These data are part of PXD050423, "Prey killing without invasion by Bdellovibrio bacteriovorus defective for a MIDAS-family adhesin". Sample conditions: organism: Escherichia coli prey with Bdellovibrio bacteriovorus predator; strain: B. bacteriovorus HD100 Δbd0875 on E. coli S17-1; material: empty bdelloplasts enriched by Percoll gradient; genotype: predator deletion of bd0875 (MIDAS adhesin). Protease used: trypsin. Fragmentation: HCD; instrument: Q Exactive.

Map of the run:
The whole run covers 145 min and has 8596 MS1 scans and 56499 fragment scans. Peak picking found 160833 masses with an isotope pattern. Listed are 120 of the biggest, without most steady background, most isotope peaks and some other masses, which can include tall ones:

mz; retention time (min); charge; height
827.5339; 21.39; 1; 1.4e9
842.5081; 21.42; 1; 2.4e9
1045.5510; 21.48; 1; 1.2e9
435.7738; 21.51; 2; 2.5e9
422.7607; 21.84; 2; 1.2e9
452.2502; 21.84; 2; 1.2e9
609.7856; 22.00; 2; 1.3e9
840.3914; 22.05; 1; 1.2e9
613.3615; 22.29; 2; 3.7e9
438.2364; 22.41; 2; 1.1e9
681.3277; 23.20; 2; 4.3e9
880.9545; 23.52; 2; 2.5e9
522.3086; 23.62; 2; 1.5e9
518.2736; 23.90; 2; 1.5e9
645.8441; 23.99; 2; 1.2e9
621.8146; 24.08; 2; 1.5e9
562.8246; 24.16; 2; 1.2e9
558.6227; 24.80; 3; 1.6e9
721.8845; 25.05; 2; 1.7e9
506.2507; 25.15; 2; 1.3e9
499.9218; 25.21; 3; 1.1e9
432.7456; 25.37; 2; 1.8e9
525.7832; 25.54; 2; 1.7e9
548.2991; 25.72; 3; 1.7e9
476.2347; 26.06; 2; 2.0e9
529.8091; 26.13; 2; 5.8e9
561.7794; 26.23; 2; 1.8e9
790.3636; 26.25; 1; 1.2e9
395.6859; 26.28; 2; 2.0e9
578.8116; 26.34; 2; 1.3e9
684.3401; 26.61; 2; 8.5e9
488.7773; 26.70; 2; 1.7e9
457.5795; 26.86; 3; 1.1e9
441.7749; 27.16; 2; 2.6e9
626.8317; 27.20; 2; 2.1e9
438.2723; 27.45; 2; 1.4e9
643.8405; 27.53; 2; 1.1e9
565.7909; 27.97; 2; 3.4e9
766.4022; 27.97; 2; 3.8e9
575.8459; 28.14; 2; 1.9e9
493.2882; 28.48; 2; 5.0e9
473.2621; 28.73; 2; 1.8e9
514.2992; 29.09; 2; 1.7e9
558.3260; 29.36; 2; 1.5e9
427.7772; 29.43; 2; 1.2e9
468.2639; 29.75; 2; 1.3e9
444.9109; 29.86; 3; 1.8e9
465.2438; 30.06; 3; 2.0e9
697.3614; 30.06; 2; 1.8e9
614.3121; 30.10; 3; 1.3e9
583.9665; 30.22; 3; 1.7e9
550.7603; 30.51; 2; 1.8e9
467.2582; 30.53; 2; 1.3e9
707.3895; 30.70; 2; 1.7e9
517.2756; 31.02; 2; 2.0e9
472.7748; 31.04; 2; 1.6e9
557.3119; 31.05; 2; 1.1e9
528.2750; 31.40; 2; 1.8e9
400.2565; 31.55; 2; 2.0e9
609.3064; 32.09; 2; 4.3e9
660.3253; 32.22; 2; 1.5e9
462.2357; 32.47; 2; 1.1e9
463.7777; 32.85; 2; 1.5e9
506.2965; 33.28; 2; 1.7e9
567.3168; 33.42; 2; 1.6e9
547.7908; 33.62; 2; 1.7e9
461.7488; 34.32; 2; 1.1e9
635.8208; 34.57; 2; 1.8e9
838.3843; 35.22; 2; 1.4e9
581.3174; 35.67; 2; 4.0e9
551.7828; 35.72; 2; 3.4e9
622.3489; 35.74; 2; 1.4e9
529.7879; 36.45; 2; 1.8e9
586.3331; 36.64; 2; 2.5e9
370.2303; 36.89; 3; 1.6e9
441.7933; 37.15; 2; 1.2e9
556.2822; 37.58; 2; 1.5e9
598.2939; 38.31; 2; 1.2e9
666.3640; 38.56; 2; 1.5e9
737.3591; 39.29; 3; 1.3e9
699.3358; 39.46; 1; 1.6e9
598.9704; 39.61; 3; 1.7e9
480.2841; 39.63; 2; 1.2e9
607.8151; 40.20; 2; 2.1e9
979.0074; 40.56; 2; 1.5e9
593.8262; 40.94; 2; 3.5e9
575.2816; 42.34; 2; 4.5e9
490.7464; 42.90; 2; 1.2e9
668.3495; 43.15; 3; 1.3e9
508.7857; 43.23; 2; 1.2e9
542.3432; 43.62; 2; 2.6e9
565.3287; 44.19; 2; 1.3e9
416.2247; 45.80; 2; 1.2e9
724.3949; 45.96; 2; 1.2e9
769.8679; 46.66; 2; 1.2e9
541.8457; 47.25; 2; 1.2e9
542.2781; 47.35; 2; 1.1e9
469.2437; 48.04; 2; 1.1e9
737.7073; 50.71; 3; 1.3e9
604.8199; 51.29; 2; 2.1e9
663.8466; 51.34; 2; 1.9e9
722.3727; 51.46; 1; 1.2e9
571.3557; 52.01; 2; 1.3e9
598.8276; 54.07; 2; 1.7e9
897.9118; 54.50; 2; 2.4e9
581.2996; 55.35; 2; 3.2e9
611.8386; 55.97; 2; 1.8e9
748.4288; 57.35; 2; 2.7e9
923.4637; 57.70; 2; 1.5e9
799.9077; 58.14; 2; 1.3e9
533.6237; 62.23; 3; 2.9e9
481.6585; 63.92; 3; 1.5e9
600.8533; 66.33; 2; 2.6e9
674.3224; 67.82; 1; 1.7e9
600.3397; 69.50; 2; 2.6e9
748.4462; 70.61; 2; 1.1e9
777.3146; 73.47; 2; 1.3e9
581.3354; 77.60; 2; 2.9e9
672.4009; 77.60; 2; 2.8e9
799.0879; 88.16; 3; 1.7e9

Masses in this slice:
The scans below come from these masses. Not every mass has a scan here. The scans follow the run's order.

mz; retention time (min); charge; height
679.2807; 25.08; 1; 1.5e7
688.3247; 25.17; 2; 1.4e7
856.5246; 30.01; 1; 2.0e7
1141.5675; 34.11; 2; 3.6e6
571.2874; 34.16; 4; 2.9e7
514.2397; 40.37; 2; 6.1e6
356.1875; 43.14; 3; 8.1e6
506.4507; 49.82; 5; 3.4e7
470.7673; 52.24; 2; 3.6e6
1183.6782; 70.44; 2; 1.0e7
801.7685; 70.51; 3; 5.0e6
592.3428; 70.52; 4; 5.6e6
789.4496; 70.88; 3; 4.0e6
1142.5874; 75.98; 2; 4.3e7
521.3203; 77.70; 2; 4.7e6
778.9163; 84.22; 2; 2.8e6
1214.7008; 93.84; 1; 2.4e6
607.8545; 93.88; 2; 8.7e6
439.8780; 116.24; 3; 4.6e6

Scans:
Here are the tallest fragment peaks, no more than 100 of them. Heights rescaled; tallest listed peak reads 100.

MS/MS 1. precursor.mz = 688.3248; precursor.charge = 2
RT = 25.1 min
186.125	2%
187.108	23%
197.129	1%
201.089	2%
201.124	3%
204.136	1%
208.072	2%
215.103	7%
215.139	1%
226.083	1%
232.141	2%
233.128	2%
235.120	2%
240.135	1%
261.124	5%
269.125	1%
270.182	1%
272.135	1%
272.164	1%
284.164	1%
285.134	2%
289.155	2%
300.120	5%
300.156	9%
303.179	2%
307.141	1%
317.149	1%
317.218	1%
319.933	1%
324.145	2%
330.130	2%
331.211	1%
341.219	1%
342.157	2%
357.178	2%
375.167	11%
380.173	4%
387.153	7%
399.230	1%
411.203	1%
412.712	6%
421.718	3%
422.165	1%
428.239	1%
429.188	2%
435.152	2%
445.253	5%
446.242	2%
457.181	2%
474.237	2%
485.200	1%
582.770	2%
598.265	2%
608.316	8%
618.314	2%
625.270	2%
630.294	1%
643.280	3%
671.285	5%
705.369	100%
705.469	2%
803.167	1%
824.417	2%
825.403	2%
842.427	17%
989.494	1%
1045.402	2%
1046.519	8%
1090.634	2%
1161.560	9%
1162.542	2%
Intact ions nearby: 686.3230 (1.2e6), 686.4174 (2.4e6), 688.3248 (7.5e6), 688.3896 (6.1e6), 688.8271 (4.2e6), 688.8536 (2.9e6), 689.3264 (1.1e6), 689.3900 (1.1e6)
Candidate peptides: {"DVDGFHPYNVGR": 0.99}
Fragment annotation: {"a2": 187.108, "b2": 215.103, "y2": 232.141, "PY-CO internal": 233.128, "HP internal": 235.120, "PY internal": 261.124, "FH internal": 285.134, "b3": 330.130, "y3": 331.211, "GFH internal": 342.157, "PYN internal": 375.167, "b4": 387.153, "y7++": 421.718, "y4": 445.253, "DGFH internal": 457.181, "PYNV internal": 474.237, "y5": 608.316, "a6": 643.280, "b6": 671.285, "y6": 705.369, "y7-NH3": 825.403, "y7": 842.427, "y8": 989.494, "y9": 1046.519}

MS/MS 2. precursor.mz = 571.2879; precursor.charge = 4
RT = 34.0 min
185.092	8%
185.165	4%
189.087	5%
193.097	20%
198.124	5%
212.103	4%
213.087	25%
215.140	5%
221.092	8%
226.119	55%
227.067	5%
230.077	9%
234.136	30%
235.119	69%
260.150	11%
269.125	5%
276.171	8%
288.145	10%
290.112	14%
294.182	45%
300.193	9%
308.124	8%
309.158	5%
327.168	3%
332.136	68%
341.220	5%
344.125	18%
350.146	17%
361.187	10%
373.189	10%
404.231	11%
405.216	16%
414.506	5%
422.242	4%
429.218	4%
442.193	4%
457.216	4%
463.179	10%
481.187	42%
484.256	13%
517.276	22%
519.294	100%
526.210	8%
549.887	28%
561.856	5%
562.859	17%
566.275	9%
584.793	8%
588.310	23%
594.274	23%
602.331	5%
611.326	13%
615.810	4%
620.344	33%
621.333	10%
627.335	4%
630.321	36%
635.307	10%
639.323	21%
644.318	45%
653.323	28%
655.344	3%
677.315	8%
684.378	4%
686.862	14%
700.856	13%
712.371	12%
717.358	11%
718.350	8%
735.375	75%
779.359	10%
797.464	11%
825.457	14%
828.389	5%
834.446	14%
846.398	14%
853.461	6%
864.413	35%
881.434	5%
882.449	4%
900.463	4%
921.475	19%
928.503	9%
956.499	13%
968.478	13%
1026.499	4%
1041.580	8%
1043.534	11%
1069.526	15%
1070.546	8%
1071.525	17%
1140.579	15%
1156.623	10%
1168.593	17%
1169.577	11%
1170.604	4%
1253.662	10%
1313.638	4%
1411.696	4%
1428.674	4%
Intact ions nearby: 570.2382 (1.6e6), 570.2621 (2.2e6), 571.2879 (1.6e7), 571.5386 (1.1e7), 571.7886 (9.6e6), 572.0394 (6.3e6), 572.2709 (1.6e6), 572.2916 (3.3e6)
Candidate peptides: {"HPDMLTSVRPNGLEDTPQFK": 0.99}
Fragment annotation: {"PD-CO internal": 185.092, "TS internal": 189.087, "PQ-CO internal": 198.124, "PN internal": 212.103, "PD internal": 213.087, "LT internal": 215.140, "PQ internal": 226.119, "b2": 235.119, "y4++": 260.150, "PNG internal": 269.125, "y2-H2O": 276.171, "y2": 294.182, "TPQ-H2O internal": 309.158, "TPQ internal": 327.168, "b3-H2O": 332.136, "b3": 350.146, "PQF internal": 373.189, "y3-H2O": 404.231, "y3-NH3": 405.216, "y3": 422.242, "DTPQ internal": 442.193, "PDML internal": 457.216, "b4-H2O": 463.179, "b4": 481.187, "y4": 519.294, "y10-NH3++": 566.275, "b5": 594.274, "y5-H2O": 602.331, "b11-H2O++": 615.810, "y5": 620.344, "b12-H2O++": 644.318, "b12++": 653.323, "b6-H2O": 677.315, "b13-H2O++": 700.856, "y6-H2O": 717.358, "y6-NH3": 718.350, "y6": 735.375, "y7-H2O": 846.398, "y7": 864.413, "b8": 881.434}

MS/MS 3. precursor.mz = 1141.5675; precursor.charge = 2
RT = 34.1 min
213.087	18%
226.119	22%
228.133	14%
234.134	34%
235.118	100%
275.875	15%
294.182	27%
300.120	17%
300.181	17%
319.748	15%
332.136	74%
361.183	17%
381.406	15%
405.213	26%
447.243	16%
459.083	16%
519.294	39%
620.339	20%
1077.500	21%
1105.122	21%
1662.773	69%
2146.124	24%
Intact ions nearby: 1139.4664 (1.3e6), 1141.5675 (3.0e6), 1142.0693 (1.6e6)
Same neutral mass as scan 2, in a different charge state and at about the same time. The peaks in common include scan 2's b2, y2, y4 and y5.
Candidate peptides: {"HPDMLTSVRPNGLEDTPQFK": 0.60}
Fragment annotation: {"PD internal": 213.087, "PQ internal": 226.119, "b2": 235.118, "y2": 294.182, "b3-H2O": 332.136, "y3-NH3": 405.213, "y4": 519.294, "y5": 620.339, "b15": 1662.773}

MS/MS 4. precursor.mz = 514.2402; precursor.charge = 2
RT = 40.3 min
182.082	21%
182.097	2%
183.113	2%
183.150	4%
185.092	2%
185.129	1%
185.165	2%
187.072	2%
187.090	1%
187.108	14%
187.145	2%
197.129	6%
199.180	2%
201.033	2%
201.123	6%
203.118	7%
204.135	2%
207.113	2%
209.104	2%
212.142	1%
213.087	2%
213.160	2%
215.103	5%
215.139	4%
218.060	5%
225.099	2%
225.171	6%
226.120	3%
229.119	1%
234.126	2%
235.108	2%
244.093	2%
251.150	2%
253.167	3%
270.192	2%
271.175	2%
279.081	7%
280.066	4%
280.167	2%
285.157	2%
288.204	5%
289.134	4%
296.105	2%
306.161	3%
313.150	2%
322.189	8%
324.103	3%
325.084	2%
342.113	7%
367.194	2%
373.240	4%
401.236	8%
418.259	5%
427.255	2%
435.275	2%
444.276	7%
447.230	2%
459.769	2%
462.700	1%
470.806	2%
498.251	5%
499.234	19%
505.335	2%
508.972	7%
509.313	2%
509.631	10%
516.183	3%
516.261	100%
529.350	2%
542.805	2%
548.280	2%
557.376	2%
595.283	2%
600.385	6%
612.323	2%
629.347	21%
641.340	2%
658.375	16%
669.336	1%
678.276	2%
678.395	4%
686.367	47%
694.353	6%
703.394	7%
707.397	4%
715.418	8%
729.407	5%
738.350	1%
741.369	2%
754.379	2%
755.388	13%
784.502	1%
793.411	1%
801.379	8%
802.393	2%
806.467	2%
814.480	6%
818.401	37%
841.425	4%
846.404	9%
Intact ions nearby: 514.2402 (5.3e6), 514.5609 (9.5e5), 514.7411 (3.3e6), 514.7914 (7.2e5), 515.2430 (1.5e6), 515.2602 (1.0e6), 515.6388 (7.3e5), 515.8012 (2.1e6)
Candidate peptides: {"RLMDLGC(cam)Y": 0.99}
Fragment annotation: {"y1": 182.082, "DL-CO internal": 201.123, "GC(cam) internal": 218.060, "DL internal": 229.119, "b2-NH3": 253.167, "b2": 270.192, "y2-H2O": 324.103, "y2": 342.113, "a3": 373.240, "b3": 401.236, "b4-H2O": 498.251, "b4-NH3": 499.234, "b4": 516.261, "b5-NH3": 612.323, "b5": 629.347, "a6": 658.375, "b6-NH3": 669.336, "b6": 686.367, "a7": 818.401, "b7": 846.404}

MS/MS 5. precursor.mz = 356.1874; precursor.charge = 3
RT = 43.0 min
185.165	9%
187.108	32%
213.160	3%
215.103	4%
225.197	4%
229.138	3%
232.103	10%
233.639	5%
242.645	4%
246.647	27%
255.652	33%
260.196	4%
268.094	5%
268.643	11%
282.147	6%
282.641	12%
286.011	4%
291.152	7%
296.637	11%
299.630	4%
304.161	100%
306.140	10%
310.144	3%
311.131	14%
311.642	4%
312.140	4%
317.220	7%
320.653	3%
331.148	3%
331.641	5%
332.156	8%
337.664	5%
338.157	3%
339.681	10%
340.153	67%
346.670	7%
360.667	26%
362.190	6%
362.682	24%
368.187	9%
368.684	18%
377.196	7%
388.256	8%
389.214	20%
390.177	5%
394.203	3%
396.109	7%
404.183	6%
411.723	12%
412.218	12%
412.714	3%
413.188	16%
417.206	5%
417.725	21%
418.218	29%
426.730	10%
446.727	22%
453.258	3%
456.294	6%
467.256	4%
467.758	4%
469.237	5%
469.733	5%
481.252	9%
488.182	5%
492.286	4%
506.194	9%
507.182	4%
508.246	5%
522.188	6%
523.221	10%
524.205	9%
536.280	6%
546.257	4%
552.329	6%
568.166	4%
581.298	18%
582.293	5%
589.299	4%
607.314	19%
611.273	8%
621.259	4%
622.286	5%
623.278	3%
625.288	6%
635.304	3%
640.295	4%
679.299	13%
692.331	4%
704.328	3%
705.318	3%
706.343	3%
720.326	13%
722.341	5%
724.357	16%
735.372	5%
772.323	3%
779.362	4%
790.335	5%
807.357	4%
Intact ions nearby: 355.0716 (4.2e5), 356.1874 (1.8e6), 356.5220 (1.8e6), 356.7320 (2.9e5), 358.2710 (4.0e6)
Candidate peptides: {"DVVLVDAGLK with a calcium ion in place of two protons (+37.947 Da) (unlocalised)": 0.90}
Fragment annotation: {"a2": 187.108, "b2": 215.103, "y2": 260.196, "y6-NH3++": 312.140, "y3": 317.220, "y6++": 320.653, "y7-H2O++": 368.187, "y7-NH3++": 368.684, "y7++": 377.196, "y4": 388.256, "y8-H2O++": 417.725, "y8-NH3++": 418.218, "y8++": 426.730, "y9-H2O++": 467.256, "y9-H2O++ 13C": 467.758, "y5-H2O": 523.221, "y5-NH3": 524.205, "y6-H2O": 622.286, "y6-NH3": 623.278, "y6": 640.295, "b6": 679.299, "y7-H2O": 735.372, "a8": 779.362, "b8": 807.357}

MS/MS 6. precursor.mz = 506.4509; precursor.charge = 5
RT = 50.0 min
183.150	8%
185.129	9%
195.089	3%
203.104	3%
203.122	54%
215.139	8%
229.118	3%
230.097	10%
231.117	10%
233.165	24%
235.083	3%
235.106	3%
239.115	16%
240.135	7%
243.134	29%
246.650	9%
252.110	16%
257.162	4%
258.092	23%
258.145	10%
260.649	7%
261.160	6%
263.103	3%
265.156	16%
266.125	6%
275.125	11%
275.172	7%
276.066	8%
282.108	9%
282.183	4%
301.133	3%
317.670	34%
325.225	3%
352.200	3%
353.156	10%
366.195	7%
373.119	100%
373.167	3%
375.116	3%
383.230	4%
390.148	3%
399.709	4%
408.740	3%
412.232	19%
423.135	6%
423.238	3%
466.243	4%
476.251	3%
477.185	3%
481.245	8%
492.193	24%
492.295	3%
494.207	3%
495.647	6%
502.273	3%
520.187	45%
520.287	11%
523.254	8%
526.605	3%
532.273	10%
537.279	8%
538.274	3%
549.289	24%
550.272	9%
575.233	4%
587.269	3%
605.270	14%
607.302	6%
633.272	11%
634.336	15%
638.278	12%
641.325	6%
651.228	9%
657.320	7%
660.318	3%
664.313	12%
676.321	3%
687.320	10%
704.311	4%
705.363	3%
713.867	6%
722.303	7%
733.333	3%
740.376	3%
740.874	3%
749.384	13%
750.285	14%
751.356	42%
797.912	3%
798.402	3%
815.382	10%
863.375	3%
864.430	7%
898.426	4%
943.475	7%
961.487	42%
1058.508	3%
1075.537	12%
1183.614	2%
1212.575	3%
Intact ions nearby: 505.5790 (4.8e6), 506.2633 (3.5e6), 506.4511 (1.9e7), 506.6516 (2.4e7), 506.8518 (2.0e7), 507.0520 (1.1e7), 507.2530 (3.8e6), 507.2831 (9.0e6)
Candidate peptides: {"MVPC(cam)DFIAPAITHNPLSDHHQK": 0.99}
Fragment annotation: {"a2": 203.122, "b2": 231.117, "APA internal": 240.135, "y2-H2O": 257.162, "y2-NH3": 258.145, "y2": 275.172, "IAP internal": 282.183, "ITH internal": 352.200, "THN internal": 353.156, "PC(cam)D internal": 373.119, "PAIT internal": 383.230, "y3": 412.232, "C(cam)DF internal": 423.135, "AITH internal": 423.238, "ITHN internal": 466.243, "y12+++": 476.251, "SDHH internal": 477.185, "y8++": 481.245, "PC(cam)DF internal": 520.187, "PAITH internal": 520.287, "y14+++": 532.273, "y9++": 538.274, "y4": 549.289, "PC(cam)DFI internal": 633.272, "PAITHN internal": 634.336, "y11++": 657.320, "y5": 664.313, "PLSDHH internal": 687.320, "PC(cam)DFIA internal": 704.311, "y12-NH3++": 705.363, "y12++": 713.867, "a6": 722.303, "y6-H2O": 733.333, "y13-H2O++": 740.376, "y13-NH3++": 740.874, "y13++": 749.384, "b6": 750.285, "y6": 751.356, "y14++": 797.912, "b7": 863.375, "y7": 864.430, "y8-H2O": 943.475, "y8": 961.487, "y9-NH3": 1058.508, "y9": 1075.537, "y10": 1212.575}

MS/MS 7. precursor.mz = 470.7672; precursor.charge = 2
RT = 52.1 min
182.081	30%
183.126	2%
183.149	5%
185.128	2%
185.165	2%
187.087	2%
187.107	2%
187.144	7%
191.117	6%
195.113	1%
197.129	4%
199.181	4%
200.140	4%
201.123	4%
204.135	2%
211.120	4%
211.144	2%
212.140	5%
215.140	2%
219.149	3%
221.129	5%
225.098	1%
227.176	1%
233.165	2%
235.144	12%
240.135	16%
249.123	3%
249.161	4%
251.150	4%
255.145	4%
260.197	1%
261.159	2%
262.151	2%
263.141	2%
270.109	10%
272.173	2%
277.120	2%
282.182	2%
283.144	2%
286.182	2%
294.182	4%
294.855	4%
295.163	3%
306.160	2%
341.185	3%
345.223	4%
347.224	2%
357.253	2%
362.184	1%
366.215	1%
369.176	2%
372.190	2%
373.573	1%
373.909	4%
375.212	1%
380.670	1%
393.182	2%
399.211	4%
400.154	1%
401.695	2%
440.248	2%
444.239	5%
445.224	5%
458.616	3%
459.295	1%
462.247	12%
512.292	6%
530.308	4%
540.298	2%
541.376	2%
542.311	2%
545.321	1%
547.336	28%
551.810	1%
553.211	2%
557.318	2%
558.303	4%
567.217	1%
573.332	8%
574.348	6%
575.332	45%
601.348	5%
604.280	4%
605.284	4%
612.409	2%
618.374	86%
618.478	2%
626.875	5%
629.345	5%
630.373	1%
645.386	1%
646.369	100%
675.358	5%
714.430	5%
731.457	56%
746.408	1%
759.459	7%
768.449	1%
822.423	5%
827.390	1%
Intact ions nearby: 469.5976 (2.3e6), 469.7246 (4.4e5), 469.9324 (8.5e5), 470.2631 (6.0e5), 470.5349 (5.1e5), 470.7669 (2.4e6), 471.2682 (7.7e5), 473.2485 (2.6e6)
Candidate peptides: {"RAFSLAIY": 0.95}
Fragment annotation: {"y1": 182.081, "b2-NH3": 211.120, "y2": 295.163, "a3": 347.224, "b3": 375.212, "b4-H2O": 444.239, "b4-NH3": 445.224, "b4": 462.247, "a5": 547.336, "b5-H2O": 557.318, "b5-NH3": 558.303, "b5": 575.332, "a6": 618.374, "b6-NH3": 629.345, "b6": 646.369, "a7": 731.457, "b7": 759.459}

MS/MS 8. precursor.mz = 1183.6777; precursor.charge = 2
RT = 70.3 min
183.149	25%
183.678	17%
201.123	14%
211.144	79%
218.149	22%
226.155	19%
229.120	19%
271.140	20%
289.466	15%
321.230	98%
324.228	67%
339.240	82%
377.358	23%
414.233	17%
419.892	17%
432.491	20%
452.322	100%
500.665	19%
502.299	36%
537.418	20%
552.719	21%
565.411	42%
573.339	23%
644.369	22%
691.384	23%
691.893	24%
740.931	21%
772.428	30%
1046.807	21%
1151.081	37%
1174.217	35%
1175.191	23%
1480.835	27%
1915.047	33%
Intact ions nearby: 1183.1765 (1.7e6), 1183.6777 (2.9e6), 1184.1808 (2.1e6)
Candidate peptides: {"KPLIISGTNAGSIEVIQAAANVAK selected as M+1": 0.45, "KPLIISGTNAGSLEVIQAAANVAK selected as M+1": 0.45}
Fragment annotation (top candidate): {"PL-CO internal": 183.149, "y2-NH3": 201.123, "PL internal": 211.144, "y2": 218.149, "b2": 226.155, "EV internal": 229.120, "QAA internal": 271.140, "b3-H2O": 321.230, "PLI internal": 324.228, "b3": 339.240, "y4-NH3": 414.233, "b4": 452.322, "y5": 502.299, "b5": 565.411, "y6": 573.339, "y7": 644.369, "b14++": 691.384, "b15++": 740.931, "y8": 772.428, "b15": 1480.835}

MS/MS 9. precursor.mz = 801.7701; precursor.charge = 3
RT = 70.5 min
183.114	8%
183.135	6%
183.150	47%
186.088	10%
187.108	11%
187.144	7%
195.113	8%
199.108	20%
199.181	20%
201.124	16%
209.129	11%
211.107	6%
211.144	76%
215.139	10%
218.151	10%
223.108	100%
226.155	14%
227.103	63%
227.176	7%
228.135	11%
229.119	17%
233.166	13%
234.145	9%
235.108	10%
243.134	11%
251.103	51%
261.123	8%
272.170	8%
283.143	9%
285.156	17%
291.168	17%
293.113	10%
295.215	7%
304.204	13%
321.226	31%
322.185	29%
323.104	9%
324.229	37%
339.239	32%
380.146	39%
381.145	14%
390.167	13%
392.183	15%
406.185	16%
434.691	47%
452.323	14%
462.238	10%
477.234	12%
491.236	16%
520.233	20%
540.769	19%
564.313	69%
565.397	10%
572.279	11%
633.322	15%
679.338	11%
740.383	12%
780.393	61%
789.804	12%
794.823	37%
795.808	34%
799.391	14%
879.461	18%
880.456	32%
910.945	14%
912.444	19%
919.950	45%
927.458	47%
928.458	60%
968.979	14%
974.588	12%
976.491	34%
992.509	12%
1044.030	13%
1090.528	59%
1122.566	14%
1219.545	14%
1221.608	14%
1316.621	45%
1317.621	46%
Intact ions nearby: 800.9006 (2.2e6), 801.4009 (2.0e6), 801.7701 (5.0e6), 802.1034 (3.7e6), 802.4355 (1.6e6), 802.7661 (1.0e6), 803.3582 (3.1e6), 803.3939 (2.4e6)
Candidate peptides: {"KPLIISGTNAGSIEVIQAAANVAK plus a calcium ion in place of two protons (+37.947 Da), site not determined": 0.15, "KPLIISGTNAGSLEVIQAAANVAK plus a calcium ion in place of two protons (+37.947 Da), site not determined": 0.15}
Fragment annotation (top candidate): {"y2-NH3": 201.124, "b2-NH3": 209.129, "y2": 218.151, "b2": 226.155, "b3-H2O": 321.226, "b3": 339.239, "b4": 452.323, "b5": 565.397, "y15++": 740.383, "b17++": 880.456, "y19-H2O++": 910.945, "y19++": 919.950, "y20++": 976.491, "b21++": 1044.030}

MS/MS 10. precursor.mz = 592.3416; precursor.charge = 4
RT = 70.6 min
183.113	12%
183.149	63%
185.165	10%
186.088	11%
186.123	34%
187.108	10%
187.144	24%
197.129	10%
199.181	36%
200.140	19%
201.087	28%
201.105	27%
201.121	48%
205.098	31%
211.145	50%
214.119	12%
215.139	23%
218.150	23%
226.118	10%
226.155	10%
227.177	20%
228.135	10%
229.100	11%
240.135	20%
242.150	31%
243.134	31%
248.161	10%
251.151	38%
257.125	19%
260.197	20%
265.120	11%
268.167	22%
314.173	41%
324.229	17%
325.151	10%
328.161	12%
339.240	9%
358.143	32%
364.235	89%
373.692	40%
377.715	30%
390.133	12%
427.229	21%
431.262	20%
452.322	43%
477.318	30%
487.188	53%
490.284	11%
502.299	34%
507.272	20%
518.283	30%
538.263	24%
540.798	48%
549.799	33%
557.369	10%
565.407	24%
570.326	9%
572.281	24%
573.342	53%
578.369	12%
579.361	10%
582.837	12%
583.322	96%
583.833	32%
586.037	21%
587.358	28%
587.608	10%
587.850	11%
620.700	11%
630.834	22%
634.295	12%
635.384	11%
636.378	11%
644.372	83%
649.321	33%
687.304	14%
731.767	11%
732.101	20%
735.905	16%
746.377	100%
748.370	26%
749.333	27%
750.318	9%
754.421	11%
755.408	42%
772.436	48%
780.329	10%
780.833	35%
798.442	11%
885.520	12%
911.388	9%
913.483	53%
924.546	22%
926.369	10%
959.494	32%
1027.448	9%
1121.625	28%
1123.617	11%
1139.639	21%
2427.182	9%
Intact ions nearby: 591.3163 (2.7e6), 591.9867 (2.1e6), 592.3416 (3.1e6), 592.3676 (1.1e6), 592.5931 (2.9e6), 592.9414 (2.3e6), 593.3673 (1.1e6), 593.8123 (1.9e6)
Candidate peptides: {"KPLIISGTNAGSIEVIQAAANVAK selected as M+1": 0.50, "KPLIISGTNAGSLEVIQAAANVAK selected as M+1": 0.50}
Fragment annotation (top candidate): {"y2-H2O": 200.140, "y2-NH3": 201.121, "AAA internal": 214.119, "y2": 218.150, "b2": 226.155, "AAN internal": 257.125, "y7-NH3++": 314.173, "PLI internal": 324.229, "AAAN internal": 328.161, "b3": 339.240, "y4": 431.262, "b4": 452.322, "y5": 502.299, "b5": 565.407, "b12++": 570.326, "y6": 573.342, "y7": 644.372, "y8-NH3": 755.408, "y8": 772.436, "y9": 885.520, "b9": 924.546, "b12-H2O": 1121.625, "b12": 1139.639}

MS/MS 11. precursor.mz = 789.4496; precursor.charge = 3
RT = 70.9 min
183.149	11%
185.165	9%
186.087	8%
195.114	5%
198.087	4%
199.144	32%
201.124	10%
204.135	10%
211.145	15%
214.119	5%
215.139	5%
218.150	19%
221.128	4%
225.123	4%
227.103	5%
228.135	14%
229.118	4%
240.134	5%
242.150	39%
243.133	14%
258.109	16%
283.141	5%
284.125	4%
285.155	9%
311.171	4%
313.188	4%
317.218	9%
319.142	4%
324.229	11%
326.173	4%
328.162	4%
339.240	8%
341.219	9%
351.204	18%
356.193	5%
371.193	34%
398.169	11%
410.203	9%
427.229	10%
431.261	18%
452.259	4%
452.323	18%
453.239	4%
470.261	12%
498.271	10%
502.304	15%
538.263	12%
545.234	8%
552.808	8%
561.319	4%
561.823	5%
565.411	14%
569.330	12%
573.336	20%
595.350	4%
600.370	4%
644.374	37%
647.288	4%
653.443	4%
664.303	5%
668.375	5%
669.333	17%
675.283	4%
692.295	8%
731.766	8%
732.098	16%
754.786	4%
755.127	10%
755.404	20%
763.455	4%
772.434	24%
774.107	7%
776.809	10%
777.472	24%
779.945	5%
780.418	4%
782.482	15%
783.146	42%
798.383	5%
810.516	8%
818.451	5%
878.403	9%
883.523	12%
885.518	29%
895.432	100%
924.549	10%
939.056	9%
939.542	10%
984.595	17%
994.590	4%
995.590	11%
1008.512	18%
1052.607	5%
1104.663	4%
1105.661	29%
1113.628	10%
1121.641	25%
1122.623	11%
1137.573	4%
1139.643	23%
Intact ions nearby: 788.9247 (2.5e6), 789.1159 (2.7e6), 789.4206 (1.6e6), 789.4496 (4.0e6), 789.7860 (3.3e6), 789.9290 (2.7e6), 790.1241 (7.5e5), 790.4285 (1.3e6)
Candidate peptides: {"KPLIISGTNAGSIEVIQAAANVAK selected as M+1": 0.45, "KPLIISGTNAGSLEVIQAAANVAK selected as M+1": 0.45}
Fragment annotation (top candidate): {"y2-NH3": 201.124, "AAA internal": 214.119, "y2": 218.150, "ANV internal": 285.155, "IQA internal": 313.188, "y3": 317.218, "PLI internal": 324.229, "AAAN internal": 328.162, "b3": 339.240, "VIQ internal": 341.219, "AANV internal": 356.193, "y4": 431.261, "b4": 452.323, "EVIQ internal": 470.261, "y5": 502.304, "b12-H2O++": 561.319, "b12-H2O++ 13C": 561.823, "b5": 565.411, "y6": 573.336, "y7": 644.374, "y8-NH3": 755.404, "y8": 772.434, "b8": 810.516, "y9": 885.518, "b9": 924.549, "y10": 984.595, "b10": 995.590, "b11": 1052.607, "y11": 1113.628, "b12-H2O": 1121.641, "b12-NH3": 1122.623, "b12": 1139.643}

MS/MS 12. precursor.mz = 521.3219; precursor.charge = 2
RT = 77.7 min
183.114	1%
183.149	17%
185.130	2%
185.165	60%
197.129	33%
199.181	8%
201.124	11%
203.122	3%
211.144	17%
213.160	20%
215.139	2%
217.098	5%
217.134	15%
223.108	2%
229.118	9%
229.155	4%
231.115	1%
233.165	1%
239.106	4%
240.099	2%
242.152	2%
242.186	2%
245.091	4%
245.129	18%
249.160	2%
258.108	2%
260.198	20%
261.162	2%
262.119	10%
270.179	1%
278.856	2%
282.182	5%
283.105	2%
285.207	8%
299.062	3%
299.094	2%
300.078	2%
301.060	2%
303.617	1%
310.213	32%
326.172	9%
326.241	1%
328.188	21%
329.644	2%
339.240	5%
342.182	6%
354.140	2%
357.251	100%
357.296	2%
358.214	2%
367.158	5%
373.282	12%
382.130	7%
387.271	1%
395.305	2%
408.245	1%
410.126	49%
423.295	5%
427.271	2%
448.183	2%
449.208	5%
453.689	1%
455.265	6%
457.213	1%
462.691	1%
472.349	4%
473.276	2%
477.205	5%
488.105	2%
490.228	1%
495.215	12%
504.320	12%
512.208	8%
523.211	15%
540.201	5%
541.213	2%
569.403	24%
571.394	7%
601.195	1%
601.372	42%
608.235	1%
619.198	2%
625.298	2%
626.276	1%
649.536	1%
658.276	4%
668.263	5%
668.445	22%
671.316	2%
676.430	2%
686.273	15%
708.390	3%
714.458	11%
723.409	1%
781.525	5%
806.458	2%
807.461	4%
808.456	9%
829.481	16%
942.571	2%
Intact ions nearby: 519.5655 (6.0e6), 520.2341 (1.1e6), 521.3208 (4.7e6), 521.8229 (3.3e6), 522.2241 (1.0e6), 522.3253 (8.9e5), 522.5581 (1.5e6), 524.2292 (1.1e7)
Candidate peptides: {"VIDIPFPLK": 0.99}
Fragment annotation: {"a2": 185.165, "b2": 213.160, "y2-H2O": 242.186, "y2": 260.198, "DIP internal": 326.172, "b3": 328.188, "y3-H2O": 339.240, "PFP internal": 342.182, "y3": 357.251, "IPF internal": 358.214, "IPFP internal": 455.265, "y4": 504.320, "y5": 601.372, "y6": 714.458, "y7": 829.481, "y8": 942.571}

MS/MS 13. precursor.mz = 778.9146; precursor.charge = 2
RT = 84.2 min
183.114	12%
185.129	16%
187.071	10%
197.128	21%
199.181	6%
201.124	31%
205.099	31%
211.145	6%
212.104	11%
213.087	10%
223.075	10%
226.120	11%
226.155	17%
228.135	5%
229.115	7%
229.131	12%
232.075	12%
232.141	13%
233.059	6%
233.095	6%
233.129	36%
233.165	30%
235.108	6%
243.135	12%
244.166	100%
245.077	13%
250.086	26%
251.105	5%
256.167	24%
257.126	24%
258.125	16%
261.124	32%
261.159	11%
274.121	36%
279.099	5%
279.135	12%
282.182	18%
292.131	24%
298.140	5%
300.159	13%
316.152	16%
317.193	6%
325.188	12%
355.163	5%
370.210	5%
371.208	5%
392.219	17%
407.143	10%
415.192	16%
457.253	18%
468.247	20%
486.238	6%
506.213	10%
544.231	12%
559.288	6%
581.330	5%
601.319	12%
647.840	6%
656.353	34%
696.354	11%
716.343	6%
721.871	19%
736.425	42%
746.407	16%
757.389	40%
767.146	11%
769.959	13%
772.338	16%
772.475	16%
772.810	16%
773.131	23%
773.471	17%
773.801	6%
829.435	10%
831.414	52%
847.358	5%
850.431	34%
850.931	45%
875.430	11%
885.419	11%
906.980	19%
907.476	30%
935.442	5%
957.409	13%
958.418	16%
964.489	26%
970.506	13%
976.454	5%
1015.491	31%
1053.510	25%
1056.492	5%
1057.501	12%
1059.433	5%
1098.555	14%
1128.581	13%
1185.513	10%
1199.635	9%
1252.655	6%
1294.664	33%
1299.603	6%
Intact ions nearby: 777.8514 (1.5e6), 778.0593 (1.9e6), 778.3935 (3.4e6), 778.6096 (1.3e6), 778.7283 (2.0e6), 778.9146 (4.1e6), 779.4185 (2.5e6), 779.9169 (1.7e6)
Candidate peptides: {"FLPAIGEIDELDPK": 0.90}
Fragment annotation: {"y2-H2O": 226.155, "a2": 233.165, "y2": 244.166, "b2": 261.159, "y5": 601.319, "y6": 716.343, "y7": 829.435, "y9": 1015.491, "y10": 1128.581, "y11": 1199.635}

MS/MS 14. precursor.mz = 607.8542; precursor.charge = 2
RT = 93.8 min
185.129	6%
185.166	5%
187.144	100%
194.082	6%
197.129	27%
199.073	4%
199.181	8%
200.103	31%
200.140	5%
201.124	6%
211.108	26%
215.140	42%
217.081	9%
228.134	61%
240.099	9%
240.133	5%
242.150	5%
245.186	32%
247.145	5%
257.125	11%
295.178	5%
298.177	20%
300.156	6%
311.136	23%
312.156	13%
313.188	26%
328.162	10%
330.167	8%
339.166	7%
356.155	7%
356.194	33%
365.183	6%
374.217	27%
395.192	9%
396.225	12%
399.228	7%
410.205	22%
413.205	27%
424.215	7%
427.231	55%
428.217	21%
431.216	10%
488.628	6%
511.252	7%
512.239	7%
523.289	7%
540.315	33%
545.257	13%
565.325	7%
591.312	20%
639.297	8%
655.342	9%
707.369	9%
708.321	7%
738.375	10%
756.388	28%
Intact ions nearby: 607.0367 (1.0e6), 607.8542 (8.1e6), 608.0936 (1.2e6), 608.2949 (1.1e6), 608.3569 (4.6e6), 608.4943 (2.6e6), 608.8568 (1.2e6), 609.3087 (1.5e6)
Candidate peptides: {"VQQAIDTITLL": 0.99}
Fragment annotation: {"a2": 200.140, "b2-NH3": 211.108, "b2": 228.134, "y2": 245.186, "AID internal": 300.156, "IDT-H2O internal": 312.156, "QAI internal": 313.188, "QQA internal": 328.162, "IDT internal": 330.167, "b3-NH3": 339.166, "b3": 356.194, "b4-NH3": 410.205, "b4": 427.231, "QAID internal": 428.217, "DTIT internal": 431.216, "b5-NH3": 523.289, "b5": 540.315, "b6": 655.342, "b7-H2O": 738.375, "b7": 756.388}

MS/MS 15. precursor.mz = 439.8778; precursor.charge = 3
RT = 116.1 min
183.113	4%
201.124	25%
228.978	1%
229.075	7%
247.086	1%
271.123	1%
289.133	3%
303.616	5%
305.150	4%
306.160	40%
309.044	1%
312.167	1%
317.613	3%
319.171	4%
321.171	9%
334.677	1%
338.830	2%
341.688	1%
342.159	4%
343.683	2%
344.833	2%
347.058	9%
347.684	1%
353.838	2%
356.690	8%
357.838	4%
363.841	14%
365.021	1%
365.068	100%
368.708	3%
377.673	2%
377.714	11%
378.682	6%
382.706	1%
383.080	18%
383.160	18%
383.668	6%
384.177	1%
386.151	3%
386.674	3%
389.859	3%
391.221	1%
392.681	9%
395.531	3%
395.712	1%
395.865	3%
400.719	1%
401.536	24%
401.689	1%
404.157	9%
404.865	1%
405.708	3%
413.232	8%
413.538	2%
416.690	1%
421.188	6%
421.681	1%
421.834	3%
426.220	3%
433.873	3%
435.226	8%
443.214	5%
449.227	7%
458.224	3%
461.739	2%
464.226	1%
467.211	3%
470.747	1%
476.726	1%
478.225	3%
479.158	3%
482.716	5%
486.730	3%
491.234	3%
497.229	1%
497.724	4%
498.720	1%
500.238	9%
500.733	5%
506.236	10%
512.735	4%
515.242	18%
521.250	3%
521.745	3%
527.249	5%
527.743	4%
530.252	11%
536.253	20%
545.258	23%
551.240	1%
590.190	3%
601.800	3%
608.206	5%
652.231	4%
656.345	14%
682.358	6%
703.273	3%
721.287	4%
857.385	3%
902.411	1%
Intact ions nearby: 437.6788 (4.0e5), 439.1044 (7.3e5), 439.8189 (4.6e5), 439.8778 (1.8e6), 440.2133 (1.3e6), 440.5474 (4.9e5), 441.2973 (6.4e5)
Candidate peptides: unassigned

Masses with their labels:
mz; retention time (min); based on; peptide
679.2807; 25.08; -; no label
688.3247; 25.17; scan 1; DVDGFHPYNVGR
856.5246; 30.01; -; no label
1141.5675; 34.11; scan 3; HPDMLTSVRPNGLEDTPQFK (uncertain)
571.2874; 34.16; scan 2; HPDMLTSVRPNGLEDTPQFK
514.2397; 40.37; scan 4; RLMDLGC(cam)Y
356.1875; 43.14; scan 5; DVVLVDAGLK plus a calcium ion in place of two protons (+37.947 Da), site not determined
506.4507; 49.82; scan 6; MVPC(cam)DFIAPAITHNPLSDHHQK
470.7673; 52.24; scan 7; RAFSLAIY
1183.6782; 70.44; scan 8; KPLIISGTNAGSIEVIQAAANVAK selected as M+1 (I or L uncertain)
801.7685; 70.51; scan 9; KPLIISGTNAGSIEVIQAAANVAK and a calcium ion in place of two protons (+37.947 Da), position not fixed by the fragments (only a guess)
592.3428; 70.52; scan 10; KPLIISGTNAGSIEVIQAAANVAK selected as M+1 (I or L uncertain)
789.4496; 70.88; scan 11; KPLIISGTNAGSIEVIQAAANVAK selected as M+1 (I or L uncertain)
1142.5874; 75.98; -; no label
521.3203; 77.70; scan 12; VIDIPFPLK
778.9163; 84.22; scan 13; FLPAIGEIDELDPK
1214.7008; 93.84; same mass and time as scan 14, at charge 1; VQQAIDTITLL
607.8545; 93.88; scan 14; VQQAIDTITLL
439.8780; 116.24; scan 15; no label